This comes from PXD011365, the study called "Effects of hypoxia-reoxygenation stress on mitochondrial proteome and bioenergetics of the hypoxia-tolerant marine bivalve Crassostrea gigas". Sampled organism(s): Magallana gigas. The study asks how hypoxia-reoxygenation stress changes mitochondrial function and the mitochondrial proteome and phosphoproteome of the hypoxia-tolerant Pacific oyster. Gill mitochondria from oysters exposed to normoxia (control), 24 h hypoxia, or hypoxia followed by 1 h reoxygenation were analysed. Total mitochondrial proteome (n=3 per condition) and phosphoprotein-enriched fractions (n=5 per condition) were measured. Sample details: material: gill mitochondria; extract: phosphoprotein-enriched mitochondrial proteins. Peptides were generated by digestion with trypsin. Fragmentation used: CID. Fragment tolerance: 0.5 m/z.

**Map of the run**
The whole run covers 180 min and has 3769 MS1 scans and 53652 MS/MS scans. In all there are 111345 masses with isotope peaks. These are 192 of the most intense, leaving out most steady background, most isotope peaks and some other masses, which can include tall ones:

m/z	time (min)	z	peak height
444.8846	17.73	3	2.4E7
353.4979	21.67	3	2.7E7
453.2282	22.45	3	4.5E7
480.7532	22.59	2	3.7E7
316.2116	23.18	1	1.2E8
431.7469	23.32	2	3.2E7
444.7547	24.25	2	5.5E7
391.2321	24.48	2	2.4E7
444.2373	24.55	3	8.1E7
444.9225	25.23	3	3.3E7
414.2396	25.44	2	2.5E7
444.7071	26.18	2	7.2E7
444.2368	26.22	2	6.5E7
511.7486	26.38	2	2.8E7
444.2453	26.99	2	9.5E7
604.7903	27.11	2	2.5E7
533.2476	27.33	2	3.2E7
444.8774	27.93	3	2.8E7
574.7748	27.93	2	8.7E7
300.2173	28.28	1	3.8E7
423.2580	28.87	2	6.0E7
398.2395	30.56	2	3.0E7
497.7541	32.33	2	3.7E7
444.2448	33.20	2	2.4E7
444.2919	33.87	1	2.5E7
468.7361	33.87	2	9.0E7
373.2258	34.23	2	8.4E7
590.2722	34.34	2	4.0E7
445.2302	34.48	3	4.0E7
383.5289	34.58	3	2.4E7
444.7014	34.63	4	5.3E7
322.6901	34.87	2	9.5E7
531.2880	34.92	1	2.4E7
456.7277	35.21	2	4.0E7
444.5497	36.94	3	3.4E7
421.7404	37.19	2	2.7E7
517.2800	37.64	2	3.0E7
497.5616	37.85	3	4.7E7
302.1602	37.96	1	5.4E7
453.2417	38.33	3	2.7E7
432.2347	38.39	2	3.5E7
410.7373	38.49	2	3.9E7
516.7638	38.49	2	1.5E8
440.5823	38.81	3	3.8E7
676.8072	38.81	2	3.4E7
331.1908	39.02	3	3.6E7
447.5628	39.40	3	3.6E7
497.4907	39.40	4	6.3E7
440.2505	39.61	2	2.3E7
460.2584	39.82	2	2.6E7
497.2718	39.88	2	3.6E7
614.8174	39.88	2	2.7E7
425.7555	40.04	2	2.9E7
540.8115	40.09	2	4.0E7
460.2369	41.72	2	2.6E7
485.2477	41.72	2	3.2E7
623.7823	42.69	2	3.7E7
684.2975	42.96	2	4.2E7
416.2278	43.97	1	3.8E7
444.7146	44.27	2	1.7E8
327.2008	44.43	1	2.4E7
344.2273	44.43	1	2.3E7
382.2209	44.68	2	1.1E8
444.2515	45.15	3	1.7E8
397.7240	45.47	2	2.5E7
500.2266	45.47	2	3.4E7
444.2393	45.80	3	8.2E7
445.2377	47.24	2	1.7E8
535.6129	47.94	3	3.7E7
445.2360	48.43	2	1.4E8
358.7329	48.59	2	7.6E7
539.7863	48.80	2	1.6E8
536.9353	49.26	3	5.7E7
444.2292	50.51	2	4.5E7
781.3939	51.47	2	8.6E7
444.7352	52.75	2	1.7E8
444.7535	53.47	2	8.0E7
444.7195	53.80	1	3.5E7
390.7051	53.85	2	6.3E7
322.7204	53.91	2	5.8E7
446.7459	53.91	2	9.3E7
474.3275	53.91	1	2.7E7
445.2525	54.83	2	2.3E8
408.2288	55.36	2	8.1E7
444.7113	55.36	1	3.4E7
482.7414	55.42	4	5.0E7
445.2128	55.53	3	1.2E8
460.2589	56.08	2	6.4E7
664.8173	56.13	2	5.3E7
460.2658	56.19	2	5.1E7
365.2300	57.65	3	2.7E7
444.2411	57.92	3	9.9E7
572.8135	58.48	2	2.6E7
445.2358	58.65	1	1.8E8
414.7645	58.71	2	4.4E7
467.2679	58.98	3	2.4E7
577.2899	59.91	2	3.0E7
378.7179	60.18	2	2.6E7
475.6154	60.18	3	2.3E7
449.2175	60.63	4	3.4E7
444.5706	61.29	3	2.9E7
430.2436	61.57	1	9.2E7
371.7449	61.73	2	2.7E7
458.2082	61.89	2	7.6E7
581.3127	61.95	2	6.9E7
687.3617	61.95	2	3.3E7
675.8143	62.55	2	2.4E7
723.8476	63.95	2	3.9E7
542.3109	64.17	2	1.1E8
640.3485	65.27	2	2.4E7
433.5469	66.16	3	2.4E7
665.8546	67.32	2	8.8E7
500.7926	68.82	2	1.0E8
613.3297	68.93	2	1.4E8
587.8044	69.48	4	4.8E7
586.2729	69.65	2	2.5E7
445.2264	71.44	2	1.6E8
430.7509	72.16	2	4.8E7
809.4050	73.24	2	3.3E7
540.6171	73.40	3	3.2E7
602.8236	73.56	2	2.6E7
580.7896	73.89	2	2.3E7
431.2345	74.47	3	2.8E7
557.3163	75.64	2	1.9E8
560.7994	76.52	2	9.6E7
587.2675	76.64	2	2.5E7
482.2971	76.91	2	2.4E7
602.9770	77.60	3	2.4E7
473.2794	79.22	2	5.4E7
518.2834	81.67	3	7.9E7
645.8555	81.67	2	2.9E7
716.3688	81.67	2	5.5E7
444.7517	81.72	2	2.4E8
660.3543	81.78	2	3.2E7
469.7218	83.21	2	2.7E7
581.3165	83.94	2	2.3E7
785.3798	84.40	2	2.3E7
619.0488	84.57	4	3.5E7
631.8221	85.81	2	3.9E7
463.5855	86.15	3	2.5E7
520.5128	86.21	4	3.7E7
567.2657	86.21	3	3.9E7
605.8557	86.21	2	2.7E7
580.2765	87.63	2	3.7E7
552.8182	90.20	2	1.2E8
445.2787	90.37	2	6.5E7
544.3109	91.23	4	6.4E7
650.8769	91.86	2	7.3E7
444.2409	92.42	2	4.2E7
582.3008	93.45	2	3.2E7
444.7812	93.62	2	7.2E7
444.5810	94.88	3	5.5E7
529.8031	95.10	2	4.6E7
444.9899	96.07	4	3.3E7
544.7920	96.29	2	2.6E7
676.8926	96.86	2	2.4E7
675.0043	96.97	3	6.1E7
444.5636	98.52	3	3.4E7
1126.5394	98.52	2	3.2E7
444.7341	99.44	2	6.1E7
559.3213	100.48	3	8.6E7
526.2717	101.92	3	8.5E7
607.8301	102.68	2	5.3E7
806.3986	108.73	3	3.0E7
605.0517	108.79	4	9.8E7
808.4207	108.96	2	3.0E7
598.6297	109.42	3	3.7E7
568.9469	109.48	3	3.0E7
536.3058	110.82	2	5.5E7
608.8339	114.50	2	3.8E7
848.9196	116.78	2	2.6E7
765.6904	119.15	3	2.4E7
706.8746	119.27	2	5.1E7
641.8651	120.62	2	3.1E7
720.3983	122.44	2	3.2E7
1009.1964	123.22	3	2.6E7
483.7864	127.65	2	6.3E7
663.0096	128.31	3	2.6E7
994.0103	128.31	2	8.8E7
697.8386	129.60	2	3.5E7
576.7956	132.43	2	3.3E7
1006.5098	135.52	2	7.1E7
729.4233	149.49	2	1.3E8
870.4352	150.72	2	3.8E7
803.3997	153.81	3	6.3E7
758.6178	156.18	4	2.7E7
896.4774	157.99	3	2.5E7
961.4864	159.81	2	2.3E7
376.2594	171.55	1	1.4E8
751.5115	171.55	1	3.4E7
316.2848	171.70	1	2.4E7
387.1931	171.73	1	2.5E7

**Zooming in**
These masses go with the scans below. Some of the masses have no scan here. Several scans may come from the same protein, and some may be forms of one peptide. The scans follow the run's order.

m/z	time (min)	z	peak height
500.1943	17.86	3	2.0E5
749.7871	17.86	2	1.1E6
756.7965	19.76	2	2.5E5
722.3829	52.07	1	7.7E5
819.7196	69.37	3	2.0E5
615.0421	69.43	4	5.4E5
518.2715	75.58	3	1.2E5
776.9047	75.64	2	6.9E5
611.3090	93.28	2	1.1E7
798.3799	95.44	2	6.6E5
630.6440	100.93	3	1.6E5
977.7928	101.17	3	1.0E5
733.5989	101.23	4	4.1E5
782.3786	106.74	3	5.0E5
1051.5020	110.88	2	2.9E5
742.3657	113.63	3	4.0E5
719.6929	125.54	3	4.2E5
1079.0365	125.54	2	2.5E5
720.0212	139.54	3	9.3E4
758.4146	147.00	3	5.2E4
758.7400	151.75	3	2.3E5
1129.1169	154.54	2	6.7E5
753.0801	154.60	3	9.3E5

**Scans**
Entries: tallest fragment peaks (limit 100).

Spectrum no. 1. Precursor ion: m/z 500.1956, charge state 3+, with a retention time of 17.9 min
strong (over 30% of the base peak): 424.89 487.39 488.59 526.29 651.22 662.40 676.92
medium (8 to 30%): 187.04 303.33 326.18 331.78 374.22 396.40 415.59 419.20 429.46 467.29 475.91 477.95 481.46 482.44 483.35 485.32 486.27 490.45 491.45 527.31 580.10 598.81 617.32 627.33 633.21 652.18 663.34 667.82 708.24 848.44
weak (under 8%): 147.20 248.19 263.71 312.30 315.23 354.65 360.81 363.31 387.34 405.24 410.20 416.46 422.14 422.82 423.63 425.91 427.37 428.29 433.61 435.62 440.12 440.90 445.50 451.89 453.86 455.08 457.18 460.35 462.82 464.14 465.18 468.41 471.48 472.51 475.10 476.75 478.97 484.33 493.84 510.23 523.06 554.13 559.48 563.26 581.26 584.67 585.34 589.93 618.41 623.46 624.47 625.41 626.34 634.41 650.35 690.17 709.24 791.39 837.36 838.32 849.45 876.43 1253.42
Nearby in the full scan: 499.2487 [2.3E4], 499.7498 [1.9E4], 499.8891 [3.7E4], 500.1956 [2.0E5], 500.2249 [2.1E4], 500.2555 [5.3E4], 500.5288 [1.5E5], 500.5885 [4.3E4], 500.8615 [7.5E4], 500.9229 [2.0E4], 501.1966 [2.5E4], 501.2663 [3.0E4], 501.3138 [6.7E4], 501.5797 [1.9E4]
Annotation: 147.20 = y1 +K | 303.33 = y3 +GV | 374.22 = y4 +A | 662.40 = y6 +C[Carbamidomethyl]Q | 331.78 = y6++ | 791.39 = y7 +E | 396.40 = y7++ | 848.44 = y8 +G | 424.89 = y8++ | 460.35 = y9++ +A | 626.34 = y12++ +DC[Carbamidomethyl]G | 248.19 = b2 +SC[Carbamidomethyl] | 523.06 = b4 +DC[Carbamidomethyl] | 580.10 = b5 +G | 651.22 = b6 +A | 326.18 = b6++ | 708.24 = b7 +G | 354.65 = b7++ | 837.36 = b8 +E | 419.20 = b8++ | 598.81 = b11++ +C[Carbamidomethyl]QA | 1253.42 = b12 +G | 627.33 = b12++ | 676.92 = b13++ +V | 485.32 = y5-NH3 | 617.32 = y12-H2O++ | 633.21 = b6-H2O | 690.17 = b7-H2O | 490.45 = b9-H2O++ | 667.82 = b13-H2O++ | 581.26 = b5 M+1 | 652.18 = b6 M+1 | 663.34 = y6 M+1 | 709.24 = b7 M+1 | 838.32 = b8 M+1 | 849.45 = y8 M+1
Sequences that fit:
- SC[Carbamidomethyl]DC[Carbamidomethyl]GAGEC[Carbamidomethyl]QAGVK, 0.99
Source protein: Alanine--glyoxylate aminotransferase 2, mitochondrial (A0A8W8K423, Magallana gigas)

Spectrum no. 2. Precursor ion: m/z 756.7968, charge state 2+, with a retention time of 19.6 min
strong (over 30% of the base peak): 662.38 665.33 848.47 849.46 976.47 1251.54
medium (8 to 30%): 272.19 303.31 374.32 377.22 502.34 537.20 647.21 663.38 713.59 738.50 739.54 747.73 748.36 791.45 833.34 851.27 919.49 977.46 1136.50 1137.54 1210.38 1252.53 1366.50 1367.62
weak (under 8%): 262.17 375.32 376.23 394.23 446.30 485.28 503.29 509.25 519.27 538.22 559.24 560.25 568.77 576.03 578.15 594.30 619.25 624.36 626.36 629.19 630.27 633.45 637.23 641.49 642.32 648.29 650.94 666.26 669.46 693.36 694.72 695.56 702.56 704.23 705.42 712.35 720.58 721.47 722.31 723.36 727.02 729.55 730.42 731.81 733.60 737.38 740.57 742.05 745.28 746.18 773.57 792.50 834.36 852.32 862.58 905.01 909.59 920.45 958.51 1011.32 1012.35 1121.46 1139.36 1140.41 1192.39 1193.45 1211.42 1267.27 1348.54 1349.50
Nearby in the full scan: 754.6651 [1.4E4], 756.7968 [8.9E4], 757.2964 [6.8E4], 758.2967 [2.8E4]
Compared with scan 1, the neutral mass is about 14.01 Da heavier. The peaks in common include that scan's y3, y4, y6, y7 and y8. Shifted by that mass: scan 1's b2 to 262.17, b4 to 537.20, b5 to 594.30, b6 to 665.33, b7 to 722.31.
Annotation: 303.31 = y3 +GVK | 374.32 = y4 +A | 502.34 = y5 +Q | 662.38 = y6 +C[Carbamidomethyl] | 791.45 = y7 +E | 848.47 = y8 +G | 919.49 = y9 +A | 976.47 = y10 +G | 1136.50 = y11 +C[Carbamidomethyl] | 568.77 = y11++ | 1251.54 = y12 +D | 713.59 = y13++ +C[Propionamide] | 262.17 = b2 +SC[Propionamide] | 377.22 = b3 +D | 537.20 = b4 +C[Carbamidomethyl] | 594.30 = b5 +G | 665.33 = b6 +A | 722.31 = b7 +G | 851.27 = b8 +E | 1011.32 = b9 +C[Carbamidomethyl] | 1139.36 = b10 +Q | 1210.38 = b11 +A | 1366.50 = b13 +GV | 485.28 = y5-NH3 | 958.51 = y10-H2O | 519.27 = b4-H2O | 647.21 = b6-H2O | 704.23 = b7-H2O | 833.34 = b8-H2O | 1121.46 = b10-H2O | 1192.39 = b11-H2O | 1348.54 = b13-H2O | 1349.50 = b13-NH3 | 509.25 = a4 | 637.23 = a6 | 747.73 = precursor-H2O++ | 375.32 = y4 M+1 | 503.29 = y5 M+1 | 538.22 = b4 M+1 | 648.29 = b6-H2O M+1 | 663.38 = y6 M+1 | 666.26 = b6 M+1 | 705.42 = b7-H2O M+1 | 723.36 = b7 M+1 | 792.50 = y7 M+1 | 834.36 = b8-H2O M+1 | 849.46 = y8 M+1 | 852.32 = b8 M+1 | 920.45 = y9 M+1 | 977.46 = y10 M+1 | 1012.35 = b9 M+1 | 1137.54 = y11 M+1 | 1140.41 = b10 M+1 | 1211.42 = b11 M+1 | 1252.53 = y12 M+1 | 1367.62 = b13 M+1
Sequences that fit:
- SC[Propionamide]DC[Carbamidomethyl]GAGEC[Carbamidomethyl]QAGVK, 0.90
Source protein: Alanine--glyoxylate aminotransferase 2, mitochondrial (A0A8W8K423, Magallana gigas)

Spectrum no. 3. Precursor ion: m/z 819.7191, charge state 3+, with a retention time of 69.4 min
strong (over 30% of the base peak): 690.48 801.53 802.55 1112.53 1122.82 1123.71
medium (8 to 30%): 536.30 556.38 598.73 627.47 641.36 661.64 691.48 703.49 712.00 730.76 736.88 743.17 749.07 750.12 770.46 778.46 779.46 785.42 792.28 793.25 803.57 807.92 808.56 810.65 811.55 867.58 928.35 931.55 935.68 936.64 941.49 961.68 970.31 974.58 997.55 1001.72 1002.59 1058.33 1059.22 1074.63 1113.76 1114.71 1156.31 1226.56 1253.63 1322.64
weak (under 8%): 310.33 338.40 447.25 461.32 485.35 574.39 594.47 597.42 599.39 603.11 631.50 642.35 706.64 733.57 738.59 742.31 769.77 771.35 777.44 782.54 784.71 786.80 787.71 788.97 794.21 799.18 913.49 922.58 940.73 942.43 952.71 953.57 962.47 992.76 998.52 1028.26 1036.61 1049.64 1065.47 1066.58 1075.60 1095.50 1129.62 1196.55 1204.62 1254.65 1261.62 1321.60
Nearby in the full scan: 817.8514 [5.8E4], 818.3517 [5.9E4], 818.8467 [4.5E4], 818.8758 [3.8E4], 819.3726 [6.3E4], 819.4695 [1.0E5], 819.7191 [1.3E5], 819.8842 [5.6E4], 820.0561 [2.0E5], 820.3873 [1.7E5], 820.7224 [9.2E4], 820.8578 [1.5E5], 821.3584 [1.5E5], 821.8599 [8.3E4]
Annotation: 310.33 = y2 +YK | 536.30 = y4 +PE | 778.46 = y6 +NQ | 941.49 = y7 +Y | 1196.55 = y10 +PGT | 1253.63 = y11 +G | 627.47 = y11++ | 742.31 = y13++ +TE | 867.58 = y15++ +IH | 1058.33 = y18++ +IMH | 1122.82 = y19++ +E | 974.58 = b8 | 1204.62 = b10 +TE | 1261.62 = b11 +G | 631.50 = b11++ | 961.68 = b17++ | 1074.63 = b19++ +PE | 1156.31 = b20++ +Y | 598.73 = y10++ or b16+++ | 942.43 = y7 M+1 | 1254.65 = y11 M+1
Sequences that fit:
- NVEIMHIHTEGPGTYNQPEYK, 0.99
Source protein: a variant or close relative of 4-hydroxybutyrate coenzyme A transferase (CGI_10021542, K1RBG5, Magallana gigas)

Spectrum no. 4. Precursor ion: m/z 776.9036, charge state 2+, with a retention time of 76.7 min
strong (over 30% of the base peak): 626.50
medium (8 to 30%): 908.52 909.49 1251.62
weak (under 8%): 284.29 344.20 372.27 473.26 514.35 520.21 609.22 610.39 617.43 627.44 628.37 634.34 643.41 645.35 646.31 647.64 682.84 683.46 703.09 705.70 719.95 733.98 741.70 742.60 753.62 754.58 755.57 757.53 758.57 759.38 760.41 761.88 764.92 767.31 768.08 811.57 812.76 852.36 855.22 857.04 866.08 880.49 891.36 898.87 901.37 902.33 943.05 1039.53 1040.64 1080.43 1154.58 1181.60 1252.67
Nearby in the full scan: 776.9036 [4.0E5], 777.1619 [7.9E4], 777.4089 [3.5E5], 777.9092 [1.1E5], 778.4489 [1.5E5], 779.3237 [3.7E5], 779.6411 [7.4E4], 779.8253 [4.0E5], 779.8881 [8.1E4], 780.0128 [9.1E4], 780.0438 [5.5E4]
Annotation: 372.27 = y3 +PQK | 473.26 = y4 +T | 908.52 = y9 | 1039.53 = y10 +M | 1251.62 = y12 +PD | 626.50 = y12++ | 682.84 = y13++ +I | 645.35 = b6 | 1080.43 = b11 | 768.08 = precursor-H2O++ | 646.31 = b6 M+1 | 909.49 = y9 M+1 | 1040.64 = y10 M+1 | 1252.67 = y12 M+1
Sequences that fit:
- STIPDMPPAGITPQK, 0.99
Source protein: Alanine--glyoxylate aminotransferase 2, mitochondrial (A0A8W8K423, Magallana gigas)

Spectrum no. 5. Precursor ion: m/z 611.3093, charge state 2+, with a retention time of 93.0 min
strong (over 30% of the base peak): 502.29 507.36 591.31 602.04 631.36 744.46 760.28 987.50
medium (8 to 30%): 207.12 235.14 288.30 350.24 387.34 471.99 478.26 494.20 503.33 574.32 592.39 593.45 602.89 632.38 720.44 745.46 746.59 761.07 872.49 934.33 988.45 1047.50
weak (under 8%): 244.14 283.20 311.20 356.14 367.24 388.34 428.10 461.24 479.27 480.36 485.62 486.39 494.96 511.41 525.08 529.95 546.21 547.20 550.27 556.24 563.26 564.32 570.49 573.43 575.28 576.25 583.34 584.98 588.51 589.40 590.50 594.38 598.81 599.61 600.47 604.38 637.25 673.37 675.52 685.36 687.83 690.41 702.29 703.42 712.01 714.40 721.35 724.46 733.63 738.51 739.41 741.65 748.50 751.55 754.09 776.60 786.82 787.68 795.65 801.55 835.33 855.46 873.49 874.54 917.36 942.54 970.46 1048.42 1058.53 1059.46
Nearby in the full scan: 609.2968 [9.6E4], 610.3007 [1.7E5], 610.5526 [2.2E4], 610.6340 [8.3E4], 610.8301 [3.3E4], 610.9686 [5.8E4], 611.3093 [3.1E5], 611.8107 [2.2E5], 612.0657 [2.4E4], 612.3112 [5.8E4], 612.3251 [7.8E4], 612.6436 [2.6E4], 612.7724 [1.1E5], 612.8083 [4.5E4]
Annotation: 288.30 = y2 +LR | 387.34 = y3 +V | 502.29 = y4 +D | 631.36 = y5 +E | 744.46 = y6 +L | 872.49 = y7 +Q | 987.50 = y8 +D | 494.20 = y8++ | 1058.53 = y9 +A | 235.14 = b2 +YA | 350.24 = b3 +D | 478.26 = b4 +Q | 591.31 = b5 +L | 720.44 = b6 +E | 835.33 = b7 +D | 934.33 = b8 +V | 1047.50 = b9 +L | 855.46 = y7-NH3 | 461.24 = b4-NH3 | 574.32 = b5-NH3 | 702.29 = b6-H2O | 207.12 = a2 | 602.04 = precursor-H2O++ | 479.27 = b4 M+1 | 503.33 = y4 M+1 | 575.28 = b5-NH3 M+1 | 592.39 = b5 M+1 | 632.38 = y5 M+1 | 721.35 = b6 M+1 | 745.46 = y6 M+1 | 873.49 = y7 M+1 | 988.45 = y8 M+1 | 1048.42 = b9 M+1 | 1059.46 = y9 M+1
Sequences that fit:
- YADQLEDVLR, 0.99
Source protein: Alanine--glyoxylate aminotransferase 2, mitochondrial (A0A8W8K423, Magallana gigas)

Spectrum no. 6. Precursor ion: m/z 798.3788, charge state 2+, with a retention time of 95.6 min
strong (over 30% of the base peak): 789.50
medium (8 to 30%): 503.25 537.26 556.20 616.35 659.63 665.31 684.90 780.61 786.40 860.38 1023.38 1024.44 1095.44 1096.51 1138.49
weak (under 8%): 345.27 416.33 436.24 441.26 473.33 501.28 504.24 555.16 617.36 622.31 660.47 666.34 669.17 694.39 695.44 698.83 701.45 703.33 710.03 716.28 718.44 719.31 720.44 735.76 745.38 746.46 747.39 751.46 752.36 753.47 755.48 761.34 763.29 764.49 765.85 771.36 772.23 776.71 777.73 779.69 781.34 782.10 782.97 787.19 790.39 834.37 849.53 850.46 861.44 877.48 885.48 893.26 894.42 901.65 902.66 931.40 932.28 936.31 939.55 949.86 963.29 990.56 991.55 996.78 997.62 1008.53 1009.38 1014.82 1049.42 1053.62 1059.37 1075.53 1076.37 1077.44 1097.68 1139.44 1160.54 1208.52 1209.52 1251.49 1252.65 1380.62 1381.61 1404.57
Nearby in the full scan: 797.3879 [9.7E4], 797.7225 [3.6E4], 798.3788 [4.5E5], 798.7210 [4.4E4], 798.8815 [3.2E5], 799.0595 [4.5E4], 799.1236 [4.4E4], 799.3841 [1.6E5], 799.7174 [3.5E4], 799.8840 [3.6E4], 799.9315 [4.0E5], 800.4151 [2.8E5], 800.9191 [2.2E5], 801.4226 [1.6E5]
Annotation: 436.24 = y4 | 537.26 = y5 +T | 665.31 = y6 +Q | 1008.53 = y9 +DEV | 1095.44 = y10 +S | 1208.52 = y11 +I | 684.90 = y12++ +C[Carbamidomethyl] | 501.28 = b5 | 703.33 = b7 +SD | 931.40 = b9 +EV | 1059.37 = b10 +Q | 1160.54 = b11 +T | 747.39 = y7-NH3 | 1404.57 = b14-NH3 | 789.50 = precursor-H2O++ | 666.34 = y6 M+1 | 932.28 = b9 M+1 | 1096.51 = y10 M+1
Sequences that fit:
- GGIC[Carbamidomethyl]ISDEVQTGFGR, 0.98
Source protein: Alanine--glyoxylate aminotransferase 2, mitochondrial (A0A8W8K423, Magallana gigas)

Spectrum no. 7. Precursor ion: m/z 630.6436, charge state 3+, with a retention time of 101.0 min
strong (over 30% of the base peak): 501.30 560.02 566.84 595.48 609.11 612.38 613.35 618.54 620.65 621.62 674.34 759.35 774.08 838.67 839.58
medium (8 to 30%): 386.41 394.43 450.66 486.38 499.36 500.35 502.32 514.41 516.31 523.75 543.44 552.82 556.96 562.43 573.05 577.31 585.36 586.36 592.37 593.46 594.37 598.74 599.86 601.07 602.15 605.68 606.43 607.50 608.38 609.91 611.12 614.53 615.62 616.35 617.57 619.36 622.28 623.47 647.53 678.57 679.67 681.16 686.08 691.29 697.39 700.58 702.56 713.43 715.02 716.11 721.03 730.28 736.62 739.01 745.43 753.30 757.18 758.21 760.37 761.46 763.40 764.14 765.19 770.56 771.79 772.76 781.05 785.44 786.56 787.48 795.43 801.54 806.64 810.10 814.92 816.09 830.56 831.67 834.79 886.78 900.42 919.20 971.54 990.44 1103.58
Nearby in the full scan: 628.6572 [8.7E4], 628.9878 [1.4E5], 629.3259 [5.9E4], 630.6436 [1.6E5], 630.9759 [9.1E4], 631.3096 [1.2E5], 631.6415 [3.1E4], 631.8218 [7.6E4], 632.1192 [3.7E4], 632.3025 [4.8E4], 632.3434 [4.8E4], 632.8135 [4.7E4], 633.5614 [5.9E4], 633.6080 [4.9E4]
Annotation: 514.41 = y4 | 674.34 = y5 +C[Carbamidomethyl] | 787.48 = y6 +I | 900.42 = y7 +I | 971.54 = y8 +A | 486.38 = y8++ | 700.58 = y12++ | 774.08 = y13++ +F | 838.67 = y14++ +E | 592.37 = b5 | 990.44 = b9 | 1103.58 = b10 +I | 609.11 = b11++ +I | 810.10 = b14++ +C[Carbamidomethyl]QN
Sequences that fit:
- DVEFTNNVAIIC[Carbamidomethyl]QNPR, 0.90
Source protein: 4-hydroxybutyrate coenzyme A transferase (CGI_10021542, K1RBG5, Magallana gigas)

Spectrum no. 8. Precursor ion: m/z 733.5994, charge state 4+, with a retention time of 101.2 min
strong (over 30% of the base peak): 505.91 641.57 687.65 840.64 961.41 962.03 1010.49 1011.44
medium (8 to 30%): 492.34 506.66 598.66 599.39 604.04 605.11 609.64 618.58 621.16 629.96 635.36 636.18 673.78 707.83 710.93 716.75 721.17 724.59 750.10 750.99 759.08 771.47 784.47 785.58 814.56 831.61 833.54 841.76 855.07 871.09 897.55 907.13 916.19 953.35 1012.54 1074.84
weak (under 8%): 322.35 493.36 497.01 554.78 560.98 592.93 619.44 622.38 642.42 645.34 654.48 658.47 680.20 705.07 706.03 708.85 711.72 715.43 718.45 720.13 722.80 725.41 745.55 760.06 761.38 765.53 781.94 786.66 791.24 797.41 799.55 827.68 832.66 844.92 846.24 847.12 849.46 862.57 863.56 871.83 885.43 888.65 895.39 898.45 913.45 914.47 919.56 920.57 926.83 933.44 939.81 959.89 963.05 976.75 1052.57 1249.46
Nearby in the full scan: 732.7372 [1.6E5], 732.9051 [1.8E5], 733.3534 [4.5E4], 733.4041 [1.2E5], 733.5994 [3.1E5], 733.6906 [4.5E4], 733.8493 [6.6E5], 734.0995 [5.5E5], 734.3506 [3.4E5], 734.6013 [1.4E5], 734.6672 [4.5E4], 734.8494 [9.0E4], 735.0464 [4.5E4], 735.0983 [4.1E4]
Annotation: 322.35 = y2 +FR | 492.34 = y4 +GI | 784.47 = y6 +YE | 913.45 = y7 +E | 1010.49 = y8 +P | 505.91 = y8++ | 907.13 = y23+++ | 840.64 = b15++ | 897.55 = b16++ +N | 598.66 = b16+++ | 961.41 = b17++ +Q | 641.57 = b17+++ | 673.78 = b18+++ +P | 1074.84 = b19++ +E | 716.75 = b19+++ | 871.09 = b23+++ | 831.61 = b15-H2O++ | 750.10 = b14-H2O++ or y12-H2O++ | 759.08 = y12++ or b14++ | 493.36 = y4 M+1 | 785.58 = y6 M+1 | 1011.44 = y8 M+1
Sequences that fit:
- NVEIMHIHTEGPGTYNQPEYEGIFR, 0.99
Source protein: 4-hydroxybutyrate coenzyme A transferase (CGI_10021542, K1RBG5, Magallana gigas)

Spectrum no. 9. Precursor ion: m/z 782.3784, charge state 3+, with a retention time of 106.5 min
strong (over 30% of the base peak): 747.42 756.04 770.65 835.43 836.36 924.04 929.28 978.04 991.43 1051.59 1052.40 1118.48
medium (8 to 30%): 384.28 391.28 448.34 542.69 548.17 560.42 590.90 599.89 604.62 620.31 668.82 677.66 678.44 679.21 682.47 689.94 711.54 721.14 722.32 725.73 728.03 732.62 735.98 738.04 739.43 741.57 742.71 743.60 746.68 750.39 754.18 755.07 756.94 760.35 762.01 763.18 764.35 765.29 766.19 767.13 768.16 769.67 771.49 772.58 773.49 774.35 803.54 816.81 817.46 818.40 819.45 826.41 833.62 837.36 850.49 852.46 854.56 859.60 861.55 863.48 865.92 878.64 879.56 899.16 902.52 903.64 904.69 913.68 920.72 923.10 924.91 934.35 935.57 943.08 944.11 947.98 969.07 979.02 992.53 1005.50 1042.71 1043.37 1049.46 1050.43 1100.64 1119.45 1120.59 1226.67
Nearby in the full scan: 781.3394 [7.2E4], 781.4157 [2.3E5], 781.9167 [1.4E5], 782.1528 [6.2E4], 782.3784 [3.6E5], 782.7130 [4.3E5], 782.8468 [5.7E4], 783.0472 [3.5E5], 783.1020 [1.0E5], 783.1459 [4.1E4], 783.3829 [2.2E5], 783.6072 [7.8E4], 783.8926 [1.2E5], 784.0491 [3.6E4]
Annotation: 391.28 = y3 +FPK | 620.31 = y5 +TQ | 835.43 = y8 +GGT | 934.35 = y9 +V | 991.43 = y10 +G | 560.42 = y11++ +Q | 943.08 = y18++ | 826.41 = b7 | 756.04 = b14++ | 863.48 = b17++ +GGT | 978.04 = b19++ +TQ | 760.35 = y15++ or y7-H2O | 1051.59 = y20++ or b20++ | 836.36 = y8 M+1 | 992.53 = y10 M+1
Sequences that fit:
- DKC[Carbamidomethyl]GAFFAESIQGVGGTTQFPK, 0.99
Source protein: Alanine--glyoxylate aminotransferase 2, mitochondrial (A0A8W8K423, Magallana gigas)

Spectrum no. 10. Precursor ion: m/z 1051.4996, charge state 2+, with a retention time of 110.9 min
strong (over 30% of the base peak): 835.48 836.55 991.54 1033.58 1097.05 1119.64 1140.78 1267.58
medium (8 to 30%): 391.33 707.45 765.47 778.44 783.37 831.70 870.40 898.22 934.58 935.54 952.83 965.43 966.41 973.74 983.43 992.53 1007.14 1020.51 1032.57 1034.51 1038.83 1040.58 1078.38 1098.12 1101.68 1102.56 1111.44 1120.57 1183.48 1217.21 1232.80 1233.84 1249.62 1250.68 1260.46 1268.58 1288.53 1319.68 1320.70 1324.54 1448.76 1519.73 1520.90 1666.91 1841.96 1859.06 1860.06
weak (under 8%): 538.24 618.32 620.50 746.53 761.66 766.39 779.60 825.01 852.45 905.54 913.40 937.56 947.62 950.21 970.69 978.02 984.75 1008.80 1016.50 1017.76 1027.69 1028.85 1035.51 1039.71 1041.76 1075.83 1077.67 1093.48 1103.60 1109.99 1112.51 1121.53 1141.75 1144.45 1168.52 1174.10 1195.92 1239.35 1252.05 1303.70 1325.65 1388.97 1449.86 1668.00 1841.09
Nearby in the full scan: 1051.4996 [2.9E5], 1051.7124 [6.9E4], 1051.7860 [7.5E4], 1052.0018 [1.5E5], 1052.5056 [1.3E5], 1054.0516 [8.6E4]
Against scan 9, this peptide measures about 243.13 Da lighter. Shared peaks include that scan's y3, y5, y8, y9 and y10.
Annotation: 391.33 = y3 +FPK | 620.50 = y5 +TQ | 778.44 = y7 +GT | 835.48 = y8 +G | 934.58 = y9 +V | 991.54 = y10 +G | 1119.64 = y11 +Q | 1232.80 = y12 +I | 1319.68 = y13 +S | 1448.76 = y14 +E | 1519.73 = y15 +A | 1666.91 = y16 +F | 783.37 = b7 | 870.40 = b8 +S | 983.43 = b9 +I | 1111.44 = b10 +Q | 1168.52 = b11 +G | 1267.58 = b12 +V | 1324.54 = b13 +G | 1101.68 = y11-H2O | 1102.56 = y11-NH3 | 765.47 = b7-H2O | 852.45 = b8-H2O | 965.43 = b9-H2O | 1093.48 = b10-H2O | 1249.62 = b12-H2O | 766.39 = b7-H2O M+1 | 779.60 = y7 M+1 | 836.55 = y8 M+1 | 935.54 = y9 M+1 | 966.41 = b9-H2O M+1 | 992.53 = y10 M+1 | 1103.60 = y11-NH3 M+1 | 1112.51 = b10 M+1 | 1120.57 = y11 M+1 | 1233.84 = y12 M+1 | 1250.68 = b12-H2O M+1 | 1268.58 = b12 M+1 | 1320.70 = y13 M+1 | 1325.65 = b13 M+1 | 1449.86 = y14 M+1 | 1520.90 = y15 M+1 | 1668.00 = y16 M+1
Sequences that fit:
- C[Carbamidomethyl]GAFFAESIQGVGGTTQFPK, 0.99
Source protein: Alanine--glyoxylate aminotransferase 2, mitochondrial (A0A8W8K423, Magallana gigas)

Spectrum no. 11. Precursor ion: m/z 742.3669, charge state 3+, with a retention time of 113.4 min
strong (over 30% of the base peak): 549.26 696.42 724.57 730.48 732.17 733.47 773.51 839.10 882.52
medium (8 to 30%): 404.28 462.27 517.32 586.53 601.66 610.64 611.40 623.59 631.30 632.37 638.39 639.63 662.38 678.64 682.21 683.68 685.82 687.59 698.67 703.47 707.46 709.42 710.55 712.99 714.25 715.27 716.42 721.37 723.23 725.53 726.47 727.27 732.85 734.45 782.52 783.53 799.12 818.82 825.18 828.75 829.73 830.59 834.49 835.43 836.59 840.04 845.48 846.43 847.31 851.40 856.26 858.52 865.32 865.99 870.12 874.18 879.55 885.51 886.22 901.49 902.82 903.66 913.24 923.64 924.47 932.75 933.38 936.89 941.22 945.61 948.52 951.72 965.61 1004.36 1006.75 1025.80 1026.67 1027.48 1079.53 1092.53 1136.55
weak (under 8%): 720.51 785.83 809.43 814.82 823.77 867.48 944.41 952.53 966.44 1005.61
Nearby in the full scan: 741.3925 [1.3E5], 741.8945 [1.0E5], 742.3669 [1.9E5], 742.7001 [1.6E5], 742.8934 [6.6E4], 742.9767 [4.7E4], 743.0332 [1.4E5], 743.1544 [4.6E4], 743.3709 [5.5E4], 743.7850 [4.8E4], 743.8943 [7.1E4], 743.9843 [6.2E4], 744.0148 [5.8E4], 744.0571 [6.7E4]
Annotation: 462.27 = y3 +TWR | 549.26 = y4 +S | 662.38 = y5 +L | 733.47 = y6 +A | 834.49 = y7 +T | 611.40 = b11++ | 696.42 = b13++ +GL | 782.52 = b15++ +TA | 839.10 = b16++ +L | 882.52 = b17++ +S | 944.41 = b9-NH3 | 773.51 = b15-H2O++ | 734.45 = y6 M+1 | 835.43 = y7 M+1
Sequences that fit:
- NAYHGASPYLM[Oxidation]GLTALSTWR, 0.99
Source protein: Alanine--glyoxylate aminotransferase 2, mitochondrial (A0A8W8K423, Magallana gigas)

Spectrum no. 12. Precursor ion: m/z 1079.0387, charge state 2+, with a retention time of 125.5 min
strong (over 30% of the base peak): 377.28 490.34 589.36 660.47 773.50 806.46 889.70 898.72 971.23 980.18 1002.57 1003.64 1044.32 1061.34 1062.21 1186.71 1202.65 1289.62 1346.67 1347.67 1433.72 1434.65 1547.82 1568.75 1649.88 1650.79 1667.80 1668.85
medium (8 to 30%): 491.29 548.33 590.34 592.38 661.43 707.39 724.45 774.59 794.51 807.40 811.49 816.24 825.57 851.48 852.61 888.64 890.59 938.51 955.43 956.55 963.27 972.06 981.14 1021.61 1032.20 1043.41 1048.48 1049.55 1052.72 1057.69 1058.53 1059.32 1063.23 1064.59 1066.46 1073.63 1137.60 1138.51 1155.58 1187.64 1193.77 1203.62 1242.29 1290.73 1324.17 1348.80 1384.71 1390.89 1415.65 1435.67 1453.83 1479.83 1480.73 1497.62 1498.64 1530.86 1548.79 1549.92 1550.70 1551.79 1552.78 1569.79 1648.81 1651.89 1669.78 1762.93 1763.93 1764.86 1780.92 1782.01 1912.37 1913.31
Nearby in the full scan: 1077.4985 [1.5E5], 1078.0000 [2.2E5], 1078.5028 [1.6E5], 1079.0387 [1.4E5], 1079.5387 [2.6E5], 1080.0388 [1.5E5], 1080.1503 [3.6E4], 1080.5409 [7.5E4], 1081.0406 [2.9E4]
Annotation: 377.28 = y3 +MAR | 490.34 = y4 +L | 589.36 = y5 +V | 660.47 = y6 +A | 773.50 = y7 +L | 888.64 = y8 +D | 1002.57 = y9 +N | 1073.63 = y10 +A | 1202.65 = y11 +E | 1289.62 = y12 +S | 1346.67 = y13 +G | 1433.72 = y14 +S | 1547.82 = y15 +N | 1648.81 = y16 +T | 898.72 = y17++ +F | 980.18 = y18++ +Y | 724.45 = b6 | 811.49 = b7 +S | 955.43 = b9 +GS | 1155.58 = b11 +EA | 1384.71 = b13 +ND | 1497.62 = b14 +L | 1568.75 = b15 +A | 1667.80 = b16 +V | 1780.92 = b17 +L | 592.38 = b5-H2O | 707.39 = b6-NH3 | 851.48 = b8-NH3 | 938.51 = b9-NH3 | 1066.46 = b10-H2O | 1137.60 = b11-H2O | 1138.51 = b11-NH3 | 1480.73 = b14-NH3 | 1550.70 = b15-H2O | 1762.93 = b17-H2O | 1763.93 = b17-NH3 | 590.34 = y5 M+1 | 661.43 = y6 M+1 | 852.61 = b8-NH3 M+1 | 1003.64 = y9 M+1 | 1203.62 = y11 M+1 | 1290.73 = y12 M+1 | 1347.67 = y13 M+1 | 1434.65 = y14 M+1 | 1498.64 = b14 M+1 | 1548.79 = y15 M+1 | 1551.79 = b15-H2O M+1 | 1569.79 = b15 M+1 | 1668.85 = b16 M+1 | 1764.86 = b17-NH3 M+1 | 1782.01 = b17 M+1
Sequences that fit:
- VVYFTNSGSEANDLAVLMAR, 0.99
Source protein: Alanine--glyoxylate aminotransferase 2, mitochondrial (A0A8W8K423, Magallana gigas)

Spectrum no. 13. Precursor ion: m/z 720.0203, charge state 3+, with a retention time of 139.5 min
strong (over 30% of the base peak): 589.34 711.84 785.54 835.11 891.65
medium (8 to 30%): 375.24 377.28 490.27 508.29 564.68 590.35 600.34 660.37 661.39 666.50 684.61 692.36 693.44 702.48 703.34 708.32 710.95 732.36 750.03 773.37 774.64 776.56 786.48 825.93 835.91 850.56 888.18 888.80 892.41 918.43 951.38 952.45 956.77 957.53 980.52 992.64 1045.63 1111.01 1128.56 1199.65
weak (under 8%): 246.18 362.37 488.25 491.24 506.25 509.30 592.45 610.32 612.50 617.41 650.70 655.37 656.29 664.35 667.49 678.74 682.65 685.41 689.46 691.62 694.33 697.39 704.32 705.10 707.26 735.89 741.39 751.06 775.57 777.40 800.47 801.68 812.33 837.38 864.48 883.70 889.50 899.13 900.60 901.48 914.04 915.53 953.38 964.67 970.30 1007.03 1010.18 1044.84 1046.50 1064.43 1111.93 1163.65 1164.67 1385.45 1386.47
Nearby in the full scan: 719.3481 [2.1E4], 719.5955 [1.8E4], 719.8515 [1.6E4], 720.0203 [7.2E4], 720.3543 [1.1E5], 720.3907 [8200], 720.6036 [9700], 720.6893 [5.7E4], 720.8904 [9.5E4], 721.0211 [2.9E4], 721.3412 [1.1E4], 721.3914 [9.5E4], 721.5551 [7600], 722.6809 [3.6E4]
Relative to scan 12, the neutral mass is about 0.98 Da heavier. Shared peaks include that scan's y3, y4, y5, y6, y7, y17++ and y18++.
Annotation: 246.18 = y2 +AR | 377.28 = y3 +M | 490.27 = y4 +L | 589.34 = y5 +V | 660.37 = y6 +A | 773.37 = y7 +L | 899.13 = y17++ | 980.52 = y18++ +Y | 610.32 = b5 | 812.33 = b7 +N[Deamidated]S | 693.44 = b13++ | 750.03 = b14++ +L | 785.54 = b15++ +A | 835.11 = b16++ +V | 891.65 = b17++ +L | 992.64 = b19++ +MA | 776.56 = b15-H2O++ | 697.39 = a6 | 708.32 = b6-NH3 or y14-H2O++ | 590.35 = y5 M+1 | 661.39 = y6 M+1
Sequences that fit:
- VVYFTN[Deamidated]SGSEANDLAVLMAR, 0.70
- VVYFTNSGSEAN[Deamidated]DLAVLMAR, 0.25
Positional isomers that this scan does not fully resolve.
Source protein: Alanine--glyoxylate aminotransferase 2, mitochondrial (A0A8W8K423, Magallana gigas)

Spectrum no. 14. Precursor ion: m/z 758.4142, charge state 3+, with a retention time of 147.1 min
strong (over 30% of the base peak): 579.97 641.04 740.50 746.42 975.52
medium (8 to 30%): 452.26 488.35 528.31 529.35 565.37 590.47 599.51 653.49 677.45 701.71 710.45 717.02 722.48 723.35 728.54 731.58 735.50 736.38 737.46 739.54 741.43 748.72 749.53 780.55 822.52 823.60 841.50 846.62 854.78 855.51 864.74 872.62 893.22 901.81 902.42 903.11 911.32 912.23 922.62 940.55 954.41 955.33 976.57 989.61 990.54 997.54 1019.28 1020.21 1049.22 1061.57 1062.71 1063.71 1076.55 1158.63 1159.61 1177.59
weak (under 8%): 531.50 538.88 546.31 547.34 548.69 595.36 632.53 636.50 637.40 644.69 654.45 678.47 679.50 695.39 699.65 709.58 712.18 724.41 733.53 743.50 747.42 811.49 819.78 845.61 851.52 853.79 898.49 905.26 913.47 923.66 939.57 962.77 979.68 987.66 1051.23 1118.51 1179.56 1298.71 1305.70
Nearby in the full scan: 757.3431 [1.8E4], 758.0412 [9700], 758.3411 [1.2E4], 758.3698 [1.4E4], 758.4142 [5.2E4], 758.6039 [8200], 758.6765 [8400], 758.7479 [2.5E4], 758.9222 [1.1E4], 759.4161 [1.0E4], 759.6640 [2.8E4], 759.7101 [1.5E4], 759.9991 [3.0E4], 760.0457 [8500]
Annotation: 452.26 = y4 | 565.37 = y5 +L | 636.50 = y6 +A | 749.53 = y7 +I | 975.52 = y9 +PE | 1076.55 = y10 +T | 1177.59 = y11 +T | 864.74 = y17++ | 546.31 = b6 | 898.49 = b10 | 997.54 = b11 +V | 599.51 = b13++ +VT | 1298.71 = b14 +T | 955.33 = b20++ | 547.34 = y5-H2O | 528.31 = b6-H2O | 641.04 = b14-H2O++ | 976.57 = y9 M+1
Sequences that fit:
- GIGNGFPLAAVVTTPEIALSM[Oxidation]AK, 0.90
Source protein: Alanine--glyoxylate aminotransferase 2, mitochondrial (A0A8W8K423, Magallana gigas)

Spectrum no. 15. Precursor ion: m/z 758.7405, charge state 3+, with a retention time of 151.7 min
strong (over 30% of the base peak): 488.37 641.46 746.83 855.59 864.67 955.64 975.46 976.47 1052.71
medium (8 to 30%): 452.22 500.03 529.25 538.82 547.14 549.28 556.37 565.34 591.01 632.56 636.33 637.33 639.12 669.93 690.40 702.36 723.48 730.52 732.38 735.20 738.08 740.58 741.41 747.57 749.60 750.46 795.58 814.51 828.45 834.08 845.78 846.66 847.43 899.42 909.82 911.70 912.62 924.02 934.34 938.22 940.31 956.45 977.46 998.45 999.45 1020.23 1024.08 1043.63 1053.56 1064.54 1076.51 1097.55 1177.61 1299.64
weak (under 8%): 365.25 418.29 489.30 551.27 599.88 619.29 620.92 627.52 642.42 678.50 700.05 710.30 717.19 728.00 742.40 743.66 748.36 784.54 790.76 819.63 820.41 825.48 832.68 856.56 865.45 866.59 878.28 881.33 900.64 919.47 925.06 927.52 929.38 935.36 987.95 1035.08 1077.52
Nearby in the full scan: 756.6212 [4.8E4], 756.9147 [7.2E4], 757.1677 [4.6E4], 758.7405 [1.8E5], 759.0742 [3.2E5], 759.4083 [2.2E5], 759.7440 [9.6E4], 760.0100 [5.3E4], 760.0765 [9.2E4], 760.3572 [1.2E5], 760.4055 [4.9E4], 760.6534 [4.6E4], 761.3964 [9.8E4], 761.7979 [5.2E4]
Relative to scan 14, the neutral mass is about 0.98 Da heavier. Recurring here: scan 14's b20++, y4, y5, y6, y9, y10, y11 and y17++.
Annotation: 365.25 = y3 +M[Oxidation]AK | 452.22 = y4 +S | 565.34 = y5 +L | 636.33 = y6 +A | 975.46 = y9 +PEI | 488.37 = y9++ | 1076.51 = y10 +T | 538.82 = y10++ | 1177.61 = y11 +T | 639.12 = y12++ +V | 864.67 = y17++ | 938.22 = y18++ +F | 1024.08 = y20++ +N[Deamidated]G | 1052.71 = y21++ +G | 547.14 = b6 | 828.45 = b9 +PLA | 899.42 = b10 +A | 998.45 = b11 +V | 500.03 = b11++ | 1097.55 = b12 +V | 549.28 = b12++ | 599.88 = b13++ +T | 1299.64 = b14 +T | 855.59 = b18++ | 955.64 = b20++ +LS | 1064.54 = b22++ +M[Oxidation]A | 619.29 = y6-NH3 | 732.38 = y7-NH3 | 881.33 = b10-H2O | 641.46 = b14-H2O++ | 976.47 = y9 M+1 | 999.45 = b11 M+1 | 1077.52 = y10 M+1
Sequences that fit:
- GIGN[Deamidated]GFPLAAVVTTPEIALSM[Oxidation]AK, 0.95
Source protein: Alanine--glyoxylate aminotransferase 2, mitochondrial (A0A8W8K423, Magallana gigas)

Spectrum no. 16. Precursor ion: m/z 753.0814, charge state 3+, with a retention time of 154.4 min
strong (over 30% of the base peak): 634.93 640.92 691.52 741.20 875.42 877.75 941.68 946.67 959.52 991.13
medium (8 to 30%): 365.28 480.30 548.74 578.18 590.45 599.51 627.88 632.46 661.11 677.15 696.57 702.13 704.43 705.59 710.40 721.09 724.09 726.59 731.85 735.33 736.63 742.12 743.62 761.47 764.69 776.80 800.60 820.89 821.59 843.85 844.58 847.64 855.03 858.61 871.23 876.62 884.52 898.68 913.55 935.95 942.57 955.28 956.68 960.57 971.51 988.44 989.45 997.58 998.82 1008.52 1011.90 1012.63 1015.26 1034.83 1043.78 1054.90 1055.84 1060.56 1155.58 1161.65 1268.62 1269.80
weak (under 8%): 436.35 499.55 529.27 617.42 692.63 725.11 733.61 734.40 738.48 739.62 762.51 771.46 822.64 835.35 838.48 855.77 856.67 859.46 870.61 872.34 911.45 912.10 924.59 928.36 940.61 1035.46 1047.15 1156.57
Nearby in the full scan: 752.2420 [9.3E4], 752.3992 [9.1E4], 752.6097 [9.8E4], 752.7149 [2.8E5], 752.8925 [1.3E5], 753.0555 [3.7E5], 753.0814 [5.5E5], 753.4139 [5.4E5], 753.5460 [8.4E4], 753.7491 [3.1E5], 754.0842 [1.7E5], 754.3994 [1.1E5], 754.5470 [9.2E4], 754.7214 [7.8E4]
Compared with scan 14, this peptide measures about 16.00 Da lighter. The peaks in common include that scan's b10, b11, b13++ and b20++. Moved by the same mass: that scan's y4 to 436.35, y7 to 733.61, y9 to 959.52, y10 to 1060.56, y11 to 1161.65.
Annotation: 436.35 = y4 | 733.61 = y7 +IAL | 959.52 = y9 +PE | 1060.56 = y10 +T | 1161.65 = y11 +T | 856.67 = y17++ | 898.68 = b10 | 997.58 = b11 +V | 499.55 = b11++ | 548.74 = b12++ +V | 599.51 = b13++ +T | 855.03 = b18++ | 911.45 = b19++ +L | 955.28 = b20++ +S | 529.27 = b6-NH3 | 738.48 = b8-H2O | 640.92 = b14-H2O++ | 1047.15 = b22-H2O++ | 960.57 = y9 M+1
Sequences that fit:
- GIGNGFPLAAVVTTPEIALSMAK, 0.90
Source protein: Alanine--glyoxylate aminotransferase 2, mitochondrial (A0A8W8K423, Magallana gigas)

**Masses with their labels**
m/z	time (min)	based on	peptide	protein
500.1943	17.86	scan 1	SC[Carbamidomethyl]DC[Carbamidomethyl]GAGEC[Carbamidomethyl]QAGVK	Alanine--glyoxylate aminotransferase 2, mitochondrial (A0A8W8K423)
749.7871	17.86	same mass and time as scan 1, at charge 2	SC[Carbamidomethyl]DC[Carbamidomethyl]GAGEC[Carbamidomethyl]QAGVK	Alanine--glyoxylate aminotransferase 2, mitochondrial (A0A8W8K423)
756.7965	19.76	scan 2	SC[Propionamide]DC[Carbamidomethyl]GAGEC[Carbamidomethyl]QAGVK	Alanine--glyoxylate aminotransferase 2, mitochondrial (A0A8W8K423)
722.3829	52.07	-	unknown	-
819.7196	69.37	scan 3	NVEIMHIHTEGPGTYNQPEYK	a variant or close relative of 4-hydroxybutyrate coenzyme A transferase (K1RBG5)
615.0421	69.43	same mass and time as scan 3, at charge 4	NVEIMHIHTEGPGTYNQPEYK	a variant or close relative of 4-hydroxybutyrate coenzyme A transferase (K1RBG5)
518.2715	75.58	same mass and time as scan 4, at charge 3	STIPDMPPAGITPQK	Alanine--glyoxylate aminotransferase 2, mitochondrial (A0A8W8K423)
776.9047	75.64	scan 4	STIPDMPPAGITPQK	Alanine--glyoxylate aminotransferase 2, mitochondrial (A0A8W8K423)
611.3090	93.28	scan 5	YADQLEDVLR	Alanine--glyoxylate aminotransferase 2, mitochondrial (A0A8W8K423)
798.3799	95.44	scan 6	GGIC[Carbamidomethyl]ISDEVQTGFGR	Alanine--glyoxylate aminotransferase 2, mitochondrial (A0A8W8K423)
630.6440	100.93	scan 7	DVEFTNNVAIIC[Carbamidomethyl]QNPR	4-hydroxybutyrate coenzyme A transferase (K1RBG5)
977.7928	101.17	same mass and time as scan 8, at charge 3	NVEIMHIHTEGPGTYNQPEYEGIFR	4-hydroxybutyrate coenzyme A transferase (K1RBG5)
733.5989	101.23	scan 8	NVEIMHIHTEGPGTYNQPEYEGIFR	4-hydroxybutyrate coenzyme A transferase (K1RBG5)
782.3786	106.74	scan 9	DKC[Carbamidomethyl]GAFFAESIQGVGGTTQFPK	Alanine--glyoxylate aminotransferase 2, mitochondrial (A0A8W8K423)
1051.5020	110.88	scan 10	C[Carbamidomethyl]GAFFAESIQGVGGTTQFPK	Alanine--glyoxylate aminotransferase 2, mitochondrial (A0A8W8K423)
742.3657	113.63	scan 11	NAYHGASPYLM[Oxidation]GLTALSTWR	Alanine--glyoxylate aminotransferase 2, mitochondrial (A0A8W8K423)
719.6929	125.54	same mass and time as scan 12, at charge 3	VVYFTNSGSEANDLAVLMAR	Alanine--glyoxylate aminotransferase 2, mitochondrial (A0A8W8K423)
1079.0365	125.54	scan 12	VVYFTNSGSEANDLAVLMAR	Alanine--glyoxylate aminotransferase 2, mitochondrial (A0A8W8K423)
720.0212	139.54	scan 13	VVYFTN[Deamidated]SGSEANDLAVLMAR (site uncertain)	Alanine--glyoxylate aminotransferase 2, mitochondrial (A0A8W8K423)
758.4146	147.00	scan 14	GIGNGFPLAAVVTTPEIALSM[Oxidation]AK	Alanine--glyoxylate aminotransferase 2, mitochondrial (A0A8W8K423)
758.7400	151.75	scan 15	GIGN[Deamidated]GFPLAAVVTTPEIALSM[Oxidation]AK	Alanine--glyoxylate aminotransferase 2, mitochondrial (A0A8W8K423)
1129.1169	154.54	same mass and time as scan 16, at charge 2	GIGNGFPLAAVVTTPEIALSMAK	Alanine--glyoxylate aminotransferase 2, mitochondrial (A0A8W8K423)
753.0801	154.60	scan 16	GIGNGFPLAAVVTTPEIALSMAK	Alanine--glyoxylate aminotransferase 2, mitochondrial (A0A8W8K423)

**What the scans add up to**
- Scans 1, 2, 4, 5, 6, 9, 10, 11, 12, 13, 14, 15 and 16: 9 peptides of Alanine--glyoxylate aminotransferase 2, mitochondrial (A0A8W8K423, Magallana gigas). These scans cover residues 20-34, 140-159, 172-191, 228-251, 257-278, 292-306 and 329-351 of its 486 residues.
- Scans 3, 7 and 8: 3 peptides of 4-hydroxybutyrate coenzyme A transferase (CGI_10021542, K1RBG5, Magallana gigas) or of its close relatives.